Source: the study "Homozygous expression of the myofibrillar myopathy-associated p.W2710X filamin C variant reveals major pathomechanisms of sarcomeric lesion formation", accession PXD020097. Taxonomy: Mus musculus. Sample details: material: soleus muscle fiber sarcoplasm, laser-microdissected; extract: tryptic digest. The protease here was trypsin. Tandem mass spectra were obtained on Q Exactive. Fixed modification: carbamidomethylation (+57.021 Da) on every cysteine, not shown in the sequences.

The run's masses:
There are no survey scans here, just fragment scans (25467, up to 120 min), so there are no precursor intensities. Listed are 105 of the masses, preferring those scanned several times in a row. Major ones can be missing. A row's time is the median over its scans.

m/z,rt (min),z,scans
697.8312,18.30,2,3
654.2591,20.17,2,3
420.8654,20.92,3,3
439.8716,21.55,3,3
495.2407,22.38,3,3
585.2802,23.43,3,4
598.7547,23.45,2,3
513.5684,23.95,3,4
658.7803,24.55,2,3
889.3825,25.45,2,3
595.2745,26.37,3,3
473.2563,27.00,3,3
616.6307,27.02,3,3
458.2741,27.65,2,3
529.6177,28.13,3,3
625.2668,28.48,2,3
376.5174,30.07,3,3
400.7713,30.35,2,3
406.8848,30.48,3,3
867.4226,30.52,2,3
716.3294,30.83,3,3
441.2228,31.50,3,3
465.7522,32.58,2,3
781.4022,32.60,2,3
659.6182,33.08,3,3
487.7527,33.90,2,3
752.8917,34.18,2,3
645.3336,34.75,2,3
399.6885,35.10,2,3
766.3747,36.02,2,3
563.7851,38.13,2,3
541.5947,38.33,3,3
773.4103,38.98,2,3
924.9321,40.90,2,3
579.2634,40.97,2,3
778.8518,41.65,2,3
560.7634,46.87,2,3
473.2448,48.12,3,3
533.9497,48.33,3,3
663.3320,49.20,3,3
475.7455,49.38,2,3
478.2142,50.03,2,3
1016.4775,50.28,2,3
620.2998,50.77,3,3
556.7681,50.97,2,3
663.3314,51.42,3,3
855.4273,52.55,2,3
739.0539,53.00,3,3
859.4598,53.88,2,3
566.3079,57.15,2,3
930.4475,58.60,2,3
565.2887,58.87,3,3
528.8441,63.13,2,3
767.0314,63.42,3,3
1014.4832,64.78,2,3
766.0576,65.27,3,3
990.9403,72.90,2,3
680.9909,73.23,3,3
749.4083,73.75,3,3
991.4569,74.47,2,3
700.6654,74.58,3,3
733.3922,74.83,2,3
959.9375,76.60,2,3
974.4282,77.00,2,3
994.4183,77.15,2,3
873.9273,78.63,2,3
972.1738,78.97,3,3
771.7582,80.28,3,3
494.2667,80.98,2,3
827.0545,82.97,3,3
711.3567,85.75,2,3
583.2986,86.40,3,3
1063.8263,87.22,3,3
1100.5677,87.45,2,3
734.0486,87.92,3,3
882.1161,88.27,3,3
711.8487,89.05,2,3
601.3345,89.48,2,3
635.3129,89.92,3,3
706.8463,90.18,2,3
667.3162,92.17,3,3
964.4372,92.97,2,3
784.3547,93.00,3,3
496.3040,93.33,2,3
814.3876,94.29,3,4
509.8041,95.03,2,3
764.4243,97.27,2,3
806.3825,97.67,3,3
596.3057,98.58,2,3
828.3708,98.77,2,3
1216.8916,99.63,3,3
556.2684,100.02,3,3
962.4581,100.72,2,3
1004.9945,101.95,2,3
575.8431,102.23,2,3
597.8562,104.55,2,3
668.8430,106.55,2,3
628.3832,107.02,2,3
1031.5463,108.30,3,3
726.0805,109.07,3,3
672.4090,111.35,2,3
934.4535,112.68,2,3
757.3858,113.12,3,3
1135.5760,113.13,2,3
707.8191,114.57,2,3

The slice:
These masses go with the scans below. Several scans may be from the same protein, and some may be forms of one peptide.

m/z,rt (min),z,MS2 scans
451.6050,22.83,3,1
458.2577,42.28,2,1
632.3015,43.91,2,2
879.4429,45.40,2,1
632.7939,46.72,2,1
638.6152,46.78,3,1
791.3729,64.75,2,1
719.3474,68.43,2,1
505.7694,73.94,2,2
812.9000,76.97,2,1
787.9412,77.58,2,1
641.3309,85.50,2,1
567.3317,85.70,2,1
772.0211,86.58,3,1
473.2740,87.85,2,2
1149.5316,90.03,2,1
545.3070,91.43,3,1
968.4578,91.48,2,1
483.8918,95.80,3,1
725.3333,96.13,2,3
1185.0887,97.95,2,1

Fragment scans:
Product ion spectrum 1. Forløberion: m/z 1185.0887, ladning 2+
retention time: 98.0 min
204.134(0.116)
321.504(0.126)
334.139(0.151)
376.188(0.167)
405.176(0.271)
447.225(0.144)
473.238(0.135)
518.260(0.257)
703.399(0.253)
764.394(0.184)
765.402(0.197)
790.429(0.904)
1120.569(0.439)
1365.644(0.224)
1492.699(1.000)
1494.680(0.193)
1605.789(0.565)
Call: AAFDIFVLGAEDGCISTK[Formyl]ELGK, tentative, 40%
What each peak is:
1492.699 y14
790.429 y7
1605.789 y15
1120.569 y10
405.176 b4
518.260 b5
703.399 y6
764.394 b7
376.188 internal FDI
334.139 internal AFD
447.225 internal AFDI
204.134 y2

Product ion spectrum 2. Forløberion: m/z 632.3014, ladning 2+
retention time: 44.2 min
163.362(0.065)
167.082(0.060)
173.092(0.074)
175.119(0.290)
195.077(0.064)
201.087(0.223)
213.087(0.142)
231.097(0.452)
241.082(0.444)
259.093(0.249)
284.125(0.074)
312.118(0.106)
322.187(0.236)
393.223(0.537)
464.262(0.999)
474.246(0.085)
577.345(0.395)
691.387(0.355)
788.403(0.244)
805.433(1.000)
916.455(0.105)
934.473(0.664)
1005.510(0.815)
Call: EEAENNLAAFR, confident, 99%
What each peak is:
805.433 y7
464.262 y4
1005.510 y9
934.473 y8
393.223 y3
231.097 a2
241.082 b2-H2O
577.345 y5
691.387 y6
175.119 y1
259.093 b2
788.403 y7-NH3
322.187 y2
201.087 internal EA
312.118 b3-H2O
916.455 y8-H2O
173.092 internal EA-CO

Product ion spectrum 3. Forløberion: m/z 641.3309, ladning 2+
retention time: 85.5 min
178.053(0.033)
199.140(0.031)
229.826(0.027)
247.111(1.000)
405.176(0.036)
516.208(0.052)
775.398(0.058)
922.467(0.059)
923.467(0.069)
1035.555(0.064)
Call: VM[Oxidation]LASRSETSGK, tentative, 60%
What each peak is:
247.111 b2
1035.555 y10
922.467 y9

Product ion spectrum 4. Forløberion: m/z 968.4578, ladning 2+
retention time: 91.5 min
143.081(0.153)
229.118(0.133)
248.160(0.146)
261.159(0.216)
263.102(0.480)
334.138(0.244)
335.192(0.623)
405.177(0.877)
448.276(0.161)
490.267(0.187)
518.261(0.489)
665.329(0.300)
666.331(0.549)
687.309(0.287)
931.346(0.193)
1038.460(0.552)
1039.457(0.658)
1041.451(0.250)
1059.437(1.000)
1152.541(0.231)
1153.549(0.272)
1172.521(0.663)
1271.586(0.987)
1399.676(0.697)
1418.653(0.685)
Call: AAFDIFVLGAEDGCISTK + a sodium ion in place of a proton (+21.982 Da) (site open), fairly confident, 90%
What each peak is:
1059.437 y10
1271.586 b12
405.177 b4
1418.653 y13
1172.521 y11
335.192 y3
518.261 b5
263.102 internal FD
665.329 b6
334.138 internal AFD
261.159 internal IF
490.267 a5
448.276 y4
143.081 b2
248.160 y2
229.118 internal DI

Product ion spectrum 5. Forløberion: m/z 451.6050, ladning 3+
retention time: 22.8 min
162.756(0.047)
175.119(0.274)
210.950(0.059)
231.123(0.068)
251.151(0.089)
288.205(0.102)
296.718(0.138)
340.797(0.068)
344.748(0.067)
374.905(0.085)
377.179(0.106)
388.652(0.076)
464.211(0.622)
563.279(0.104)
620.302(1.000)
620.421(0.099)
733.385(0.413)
Call: KKHLIIGVSSDR, confident, 99%
What each peak is:
620.302 y6
464.211 y4
733.385 y7
175.119 y1
377.179 y3
563.279 y5
620.421 b5
251.151 internal HL

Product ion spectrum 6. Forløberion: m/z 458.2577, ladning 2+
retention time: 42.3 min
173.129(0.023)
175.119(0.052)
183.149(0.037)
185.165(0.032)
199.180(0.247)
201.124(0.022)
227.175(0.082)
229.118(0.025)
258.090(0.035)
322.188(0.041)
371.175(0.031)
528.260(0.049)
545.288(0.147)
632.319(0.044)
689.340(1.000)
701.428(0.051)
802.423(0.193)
Call: LLGSPCLR, confident, 99%
What each peak is:
689.340 y6
199.180 a2
802.423 y7
545.288 y4
227.175 b2
175.119 y1
528.260 y4-NH3
632.319 y5
258.090 internal PC
371.175 internal PCL

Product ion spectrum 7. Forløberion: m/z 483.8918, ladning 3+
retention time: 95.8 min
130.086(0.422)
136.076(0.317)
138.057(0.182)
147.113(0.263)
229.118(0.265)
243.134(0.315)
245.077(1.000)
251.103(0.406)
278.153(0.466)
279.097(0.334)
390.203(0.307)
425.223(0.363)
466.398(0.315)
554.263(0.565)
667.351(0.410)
Call: IDYDEFLEFMK, confident, 99%
What each peak is:
245.077 internal DE
554.263 y4
278.153 y2
130.086 y1-NH3
667.351 y5
251.103 internal DY-CO
425.223 y3
279.097 internal DY
136.076 imm Y
243.134 internal LE
390.203 internal EFL
229.118 b2
147.113 y1

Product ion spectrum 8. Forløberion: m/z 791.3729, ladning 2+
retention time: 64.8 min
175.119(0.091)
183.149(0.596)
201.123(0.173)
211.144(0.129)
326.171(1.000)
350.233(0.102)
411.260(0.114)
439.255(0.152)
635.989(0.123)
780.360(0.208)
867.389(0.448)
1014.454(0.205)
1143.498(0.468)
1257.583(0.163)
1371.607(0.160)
Call: PLDIEFSGSCSLEK, fairly confident, 90%
What each peak is:
326.171 b3
183.149 a2
1143.498 y10
867.389 y8
780.360 y7
1014.454 y9
201.123 internal SL
1371.607 y12
439.255 b4
211.144 b2
411.260 a4

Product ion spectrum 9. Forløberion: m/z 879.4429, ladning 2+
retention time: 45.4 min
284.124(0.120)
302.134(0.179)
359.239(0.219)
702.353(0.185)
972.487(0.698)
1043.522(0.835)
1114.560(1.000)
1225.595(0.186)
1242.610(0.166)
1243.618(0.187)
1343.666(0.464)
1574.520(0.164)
Call: VSDLTQAANK[Formyl]NNDALR, fairly confident, 90%
What each peak is:
1114.560 y10
1043.522 y9
972.487 y8
1343.666 y12
359.239 y3
1243.618 y11 M+1
1225.595 y11-NH3
702.353 y6
302.134 b3
1242.610 y11
284.124 b3-H2O

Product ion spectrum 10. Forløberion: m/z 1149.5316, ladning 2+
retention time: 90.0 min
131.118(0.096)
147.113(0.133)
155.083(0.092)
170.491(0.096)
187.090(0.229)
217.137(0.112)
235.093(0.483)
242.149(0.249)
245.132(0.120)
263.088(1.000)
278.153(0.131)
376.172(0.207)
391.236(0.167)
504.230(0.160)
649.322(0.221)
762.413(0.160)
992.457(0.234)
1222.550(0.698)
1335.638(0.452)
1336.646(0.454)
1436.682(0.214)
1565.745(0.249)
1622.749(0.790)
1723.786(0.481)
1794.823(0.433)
Call: MMLQATGETITEDDIEELMK, confident, 99%
What each peak is:
263.088 b2
1622.749 y14
1222.550 y10
235.093 a2
1723.786 y15
1336.646 y11 M+1
1335.638 y11
1794.823 y16
1565.745 y13
242.149 internal LQ
992.457 y8
649.322 y5
1436.682 y12
376.172 b3
391.236 y3
504.230 b4
762.413 y6
147.113 y1
278.153 y2
245.132 internal ML
217.137 internal ML-CO

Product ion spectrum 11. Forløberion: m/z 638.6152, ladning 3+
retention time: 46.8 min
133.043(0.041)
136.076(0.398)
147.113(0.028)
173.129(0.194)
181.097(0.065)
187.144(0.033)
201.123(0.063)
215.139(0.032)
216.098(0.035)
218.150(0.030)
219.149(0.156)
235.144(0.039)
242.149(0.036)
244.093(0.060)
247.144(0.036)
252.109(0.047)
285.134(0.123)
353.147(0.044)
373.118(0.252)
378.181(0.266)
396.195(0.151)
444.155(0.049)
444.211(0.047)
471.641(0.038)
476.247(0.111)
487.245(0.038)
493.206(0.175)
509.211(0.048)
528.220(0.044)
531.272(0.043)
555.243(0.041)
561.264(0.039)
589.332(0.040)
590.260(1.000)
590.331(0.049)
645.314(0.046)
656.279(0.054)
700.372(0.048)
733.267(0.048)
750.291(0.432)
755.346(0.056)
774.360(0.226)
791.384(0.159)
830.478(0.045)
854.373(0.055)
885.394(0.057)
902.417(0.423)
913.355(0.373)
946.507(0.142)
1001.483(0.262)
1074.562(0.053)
Call: FVFHNEQVYCPDCAK, confident, 99%
What each peak is:
590.260 y5
750.291 y6
902.417 b7
136.076 imm Y
913.355 y7
378.181 y3
1001.483 b8
373.118 internal CPD
774.360 b6
493.206 y4
219.149 a2
285.134 internal FH
201.123 y2-NH3
244.093 internal NE
885.394 b7-NH3
444.155 internal PDCA
733.267 y6-NH3
509.211 internal HNEQ
252.109 internal HN
645.314 b5
528.220 internal FHNE
531.272 b4
133.043 imm C(cam)
247.144 b2
216.098 internal NE-CO
218.150 y2
147.113 y1

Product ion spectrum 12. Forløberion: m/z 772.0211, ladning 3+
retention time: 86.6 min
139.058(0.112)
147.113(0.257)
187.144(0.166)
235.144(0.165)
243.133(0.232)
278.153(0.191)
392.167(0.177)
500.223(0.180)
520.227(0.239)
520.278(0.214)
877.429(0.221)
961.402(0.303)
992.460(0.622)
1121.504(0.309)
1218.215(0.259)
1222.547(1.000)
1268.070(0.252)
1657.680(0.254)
Against scan 10, this peptide measures about 15.99 Da heavier. Shared peaks include that scan's y1, y2, y8 and y10. Moved by the same mass: scan 10's b3 to 392.167, b4 to 520.227.
Call: M[Oxidation]MLQATGETITEDDIEELMK, tentative, 55%; MM[Oxidation]LQATGETITEDDIEELMK, doubtful, 35%
What each peak is (top candidate):
1222.547 y10
992.460 y8
1121.504 y9
961.402 b9-H2O
147.113 y1
520.227 b4
243.133 internal IE
877.429 y7
520.278 y4
278.153 y2
392.167 b3

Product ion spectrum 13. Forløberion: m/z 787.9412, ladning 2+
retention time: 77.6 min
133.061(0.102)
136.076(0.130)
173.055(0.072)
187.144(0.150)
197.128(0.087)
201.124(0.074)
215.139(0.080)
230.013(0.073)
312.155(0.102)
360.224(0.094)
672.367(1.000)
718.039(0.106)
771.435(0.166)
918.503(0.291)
Call: LTLDTIFVPNTGK[Formyl]K, tentative, 40%
What each peak is:
672.367 y6
918.503 y8
771.435 y7
187.144 a2
360.224 y3
197.128 b2-H2O
215.139 b2

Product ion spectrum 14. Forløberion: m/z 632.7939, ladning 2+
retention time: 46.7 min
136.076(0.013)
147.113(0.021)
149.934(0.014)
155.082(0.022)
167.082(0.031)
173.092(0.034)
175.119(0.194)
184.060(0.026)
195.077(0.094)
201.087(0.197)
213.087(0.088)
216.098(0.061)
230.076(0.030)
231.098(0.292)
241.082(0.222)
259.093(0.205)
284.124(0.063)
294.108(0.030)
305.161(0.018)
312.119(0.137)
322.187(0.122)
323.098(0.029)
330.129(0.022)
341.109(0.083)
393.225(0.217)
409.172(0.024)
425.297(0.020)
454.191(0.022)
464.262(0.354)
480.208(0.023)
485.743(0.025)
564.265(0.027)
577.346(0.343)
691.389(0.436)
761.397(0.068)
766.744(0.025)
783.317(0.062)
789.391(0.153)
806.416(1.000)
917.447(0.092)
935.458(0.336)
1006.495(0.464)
Compared with scan 2, the neutral mass is about 0.99 Da heavier. Recurring here: that scan's b2, y1, y2, y3, y4, y5 and y6. Shifted by that mass: scan 2's y7 to 806.416, y8 to 935.458, y9 to 1006.495.
Call: EEAEN[Deamidated]NLAAFR, confident, 99%
What each peak is:
806.416 y7
1006.495 y9
691.389 y6
464.262 y4
577.346 y5
935.458 y8
231.098 a2
241.082 b2-H2O
393.225 y3
259.093 b2
201.087 internal EA
175.119 y1
789.391 y7-NH3
312.119 b3-H2O
322.187 y2
917.447 y8-H2O
783.317 b7-H2O
173.092 internal EA-CO
230.076 internal N[Deamidated]N
330.129 b3
305.161 y2-NH3

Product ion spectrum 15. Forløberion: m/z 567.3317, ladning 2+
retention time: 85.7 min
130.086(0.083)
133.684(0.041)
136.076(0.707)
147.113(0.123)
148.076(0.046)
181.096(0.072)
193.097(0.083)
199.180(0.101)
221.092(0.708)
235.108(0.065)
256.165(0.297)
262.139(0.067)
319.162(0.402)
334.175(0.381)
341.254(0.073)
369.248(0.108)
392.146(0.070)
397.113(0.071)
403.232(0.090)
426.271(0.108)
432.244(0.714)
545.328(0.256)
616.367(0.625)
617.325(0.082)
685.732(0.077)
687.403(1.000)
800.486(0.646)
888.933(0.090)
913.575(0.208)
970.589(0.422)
Call: YGLLAAILGDK, confident, 99%
What each peak is:
687.403 y7
432.244 y4
221.092 b2
136.076 imm Y
800.486 y8
616.367 y6
970.589 y10
319.162 y3
334.175 b3
256.165 internal LAA
545.328 y5
913.575 y9
147.113 y1
369.248 internal LLAA
193.097 a2
130.086 y1-NH3
262.139 y2

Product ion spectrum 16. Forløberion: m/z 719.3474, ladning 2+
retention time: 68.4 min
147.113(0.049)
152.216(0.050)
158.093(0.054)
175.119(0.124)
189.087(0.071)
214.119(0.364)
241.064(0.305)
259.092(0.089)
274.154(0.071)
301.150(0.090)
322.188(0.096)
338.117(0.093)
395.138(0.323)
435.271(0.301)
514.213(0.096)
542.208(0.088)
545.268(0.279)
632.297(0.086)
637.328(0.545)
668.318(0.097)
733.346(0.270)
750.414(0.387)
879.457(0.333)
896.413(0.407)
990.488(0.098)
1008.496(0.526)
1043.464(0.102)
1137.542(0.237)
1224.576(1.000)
Call: GK[Formyl]SEEELSDLFR, leaning, 75%; [Formyl]-GKSEEELSDLFR, doubtful, 15%
What each peak is (top candidate):
1224.576 y10
637.328 y5
1008.496 y8
750.414 y6
214.119 b2
879.457 y7
435.271 y3
1137.542 y9
175.119 y1
990.488 y8-H2O
322.188 y2
301.150 b3
259.092 internal EE
542.208 b5-NH3
158.093 y1-NH3

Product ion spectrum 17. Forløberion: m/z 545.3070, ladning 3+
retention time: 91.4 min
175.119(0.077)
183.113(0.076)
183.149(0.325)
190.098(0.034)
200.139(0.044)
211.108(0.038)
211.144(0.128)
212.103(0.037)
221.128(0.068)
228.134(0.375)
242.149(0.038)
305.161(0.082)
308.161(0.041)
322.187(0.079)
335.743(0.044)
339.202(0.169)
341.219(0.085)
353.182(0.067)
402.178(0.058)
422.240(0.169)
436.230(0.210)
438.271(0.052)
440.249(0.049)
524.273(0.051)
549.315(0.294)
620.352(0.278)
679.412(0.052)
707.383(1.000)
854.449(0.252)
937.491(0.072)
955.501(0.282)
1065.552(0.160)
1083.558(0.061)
Call: INLPIQTFSALNFR, confident, 99%
What each peak is:
707.383 y6
228.134 b2
183.149 internal LP-CO
549.315 y4
955.501 y8
620.352 y5
854.449 y7
436.230 y3
339.202 internal PIQ
1065.552 y9-H2O
211.144 internal LP
341.219 b3
305.161 y2-NH3
322.187 y2
175.119 y1
937.491 y8-H2O
1083.558 y9
438.271 b4
679.412 b6
440.249 internal PIQT
200.139 a2
242.149 internal IQ
211.108 b2-NH3

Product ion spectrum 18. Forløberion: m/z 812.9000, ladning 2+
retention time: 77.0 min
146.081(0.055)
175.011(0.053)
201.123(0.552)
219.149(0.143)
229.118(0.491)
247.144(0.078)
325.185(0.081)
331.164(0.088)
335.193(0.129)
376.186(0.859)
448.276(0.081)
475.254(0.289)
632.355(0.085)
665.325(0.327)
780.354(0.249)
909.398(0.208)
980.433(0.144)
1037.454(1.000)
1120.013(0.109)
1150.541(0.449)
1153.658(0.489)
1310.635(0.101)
Call: DIFVLGAEDGCISTK, confident, 99%
What each peak is:
1037.454 y10
376.186 b3
201.123 a2
229.118 b2
1150.541 y11
665.325 y6
475.254 b4
780.354 y7
909.398 y8
980.433 y9
219.149 internal FV-CO
335.193 y3
448.276 y4
247.144 internal FV

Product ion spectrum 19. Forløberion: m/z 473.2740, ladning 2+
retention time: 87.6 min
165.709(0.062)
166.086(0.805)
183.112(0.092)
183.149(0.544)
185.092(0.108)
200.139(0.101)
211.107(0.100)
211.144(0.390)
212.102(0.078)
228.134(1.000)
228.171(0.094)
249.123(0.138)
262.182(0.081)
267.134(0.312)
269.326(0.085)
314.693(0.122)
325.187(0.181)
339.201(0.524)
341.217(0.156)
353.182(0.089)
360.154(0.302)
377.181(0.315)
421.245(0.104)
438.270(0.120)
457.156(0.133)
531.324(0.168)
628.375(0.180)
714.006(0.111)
Against scan 17, this peptide measures about 688.37 Da lighter. The peaks in common include scan 17's b2, b3 and b4. Shifted by that mass: scan 17's y7 to 166.086 (y1 here), y8 to 267.134 (y2 here).
Call: INLPIQTF, confident, 99%
What each peak is:
228.134 b2
166.086 y1
183.149 internal LP-CO
339.201 internal PIQ
211.144 internal LP
377.181 y3-H2O
267.134 y2
325.187 internal NLP
341.217 b3
249.123 y2-H2O
438.270 b4
421.245 b4-NH3
200.139 a2
211.107 b2-NH3

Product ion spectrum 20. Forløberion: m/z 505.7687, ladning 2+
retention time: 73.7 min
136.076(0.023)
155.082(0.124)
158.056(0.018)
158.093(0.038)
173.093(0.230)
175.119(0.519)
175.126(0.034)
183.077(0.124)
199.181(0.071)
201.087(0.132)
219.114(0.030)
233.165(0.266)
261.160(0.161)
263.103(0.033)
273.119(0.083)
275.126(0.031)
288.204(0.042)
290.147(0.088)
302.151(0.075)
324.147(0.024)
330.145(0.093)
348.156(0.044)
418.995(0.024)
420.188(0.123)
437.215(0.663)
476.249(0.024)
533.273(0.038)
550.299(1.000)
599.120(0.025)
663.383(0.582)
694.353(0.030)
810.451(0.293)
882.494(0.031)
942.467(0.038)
Call: EAFLLFDR, confident, 99%
What each peak is:
550.299 y4
437.215 y3
663.383 y5
175.119 y1
810.451 y6
233.165 internal FL-CO
173.093 a2
261.160 internal FL
201.087 b2
183.077 b2-H2O
420.188 y3-NH3
330.145 b3-H2O
290.147 y2
273.119 y2-NH3
348.156 b3
533.273 y4-NH3
158.093 y1-NH3
263.103 internal FD
219.114 internal AF

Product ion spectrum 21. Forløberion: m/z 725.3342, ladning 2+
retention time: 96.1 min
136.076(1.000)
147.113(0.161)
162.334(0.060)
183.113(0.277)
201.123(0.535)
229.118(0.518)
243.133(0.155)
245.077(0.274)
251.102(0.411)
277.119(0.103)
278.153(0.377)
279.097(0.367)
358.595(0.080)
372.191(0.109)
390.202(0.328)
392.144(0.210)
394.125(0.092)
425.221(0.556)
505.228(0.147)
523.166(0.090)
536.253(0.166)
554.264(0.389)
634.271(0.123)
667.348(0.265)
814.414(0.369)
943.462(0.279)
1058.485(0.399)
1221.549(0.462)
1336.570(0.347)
Same neutral mass as scan 7, at another charge and at about the same time. The peaks in common include that scan's b2, y1, y2, y3, y4 and y5.
Call: IDYDEFLEFMK, confident, 99%
What each peak is:
136.076 imm Y
425.221 y3
201.123 a2
229.118 b2
1221.549 y9
251.102 internal DY-CO
1058.485 y8
554.264 y4
278.153 y2
814.414 y6
279.097 internal DY
1336.570 y10
390.202 internal EFL
943.462 y7
245.077 internal DE
667.348 y5
392.144 internal DEF
536.253 y4-H2O
147.113 y1
243.133 internal LE
505.228 internal DEFL
372.191 internal EFL-H2O
277.119 internal EF
394.125 internal DYD
523.166 internal DYDE

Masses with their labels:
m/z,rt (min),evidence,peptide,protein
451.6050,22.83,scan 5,KKHLIIGVSSDR,Atp5f1c
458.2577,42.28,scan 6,LLGSPCLR,Fitm1
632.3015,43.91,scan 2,EEAENNLAAFR,Des
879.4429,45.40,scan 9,VSDLTQAANK[Formyl]NNDALR,Des
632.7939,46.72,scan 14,EEAEN[Deamidated]NLAAFR,Des
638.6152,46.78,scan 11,FVFHNEQVYCPDCAK,Fhl1
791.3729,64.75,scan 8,PLDIEFSGSCSLEK,Ndufa10
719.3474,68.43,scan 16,GK[Formyl]SEEELSDLFR (site uncertain),Tnnc1
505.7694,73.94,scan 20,EAFLLFDR,Myl1 (or a close relative)
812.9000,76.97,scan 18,DIFVLGAEDGCISTK,Tnnc1
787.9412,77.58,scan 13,LTLDTIFVPNTGK[Formyl]K (only a guess),"Vdac3, if the peptide is right"
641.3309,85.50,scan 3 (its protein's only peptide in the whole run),VM[Oxidation]LASRSETSGK (uncertain),"Dido1, if the peptide is right (rests on one peptide)"
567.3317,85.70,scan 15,YGLLAAILGDK,Ndufa10
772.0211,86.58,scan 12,M[Oxidation]MLQATGETITEDDIEELMK (site uncertain),Tnnc1
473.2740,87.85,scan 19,INLPIQTF,Des
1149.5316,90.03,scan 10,MMLQATGETITEDDIEELMK,Tnnc1
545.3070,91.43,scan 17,INLPIQTFSALNFR,Des
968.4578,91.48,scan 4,"AAFDIFVLGAEDGCISTK, carrying a sodium ion in place of a proton (+21.982 Da) at an undetermined site",Tnnc1
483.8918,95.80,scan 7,IDYDEFLEFMK,Tnnc1
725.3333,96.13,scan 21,IDYDEFLEFMK,Tnnc1
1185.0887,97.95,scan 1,AAFDIFVLGAEDGCISTK[Formyl]ELGK (only a guess),"Tnnc1, if the peptide is right"

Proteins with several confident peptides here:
- Scans 2, 9, 14, 17 and 19: 4 peptides of Desmin (Des, P31001). These scans cover residues 201-211, 299-314 and 415-428 of its 469 residues.
- Scans 4, 7, 10, 12, 16, 18 and 21: 5 peptides of Troponin C, slow skeletal and cardiac muscles (Tnnc1, P19123). These scans cover residues 22-39, 91-102, 119-138 and 148-158 of its 161 residues. Scan 1 may belong here too.
- Scans 8 and 15: 2 peptides of NADH dehydrogenase [ubiquinone] 1 alpha subcomplex subunit 10, mitochondrial (Ndufa10, Q99LC3). These scans cover residues 38-48 and 103-116 of its 355 residues.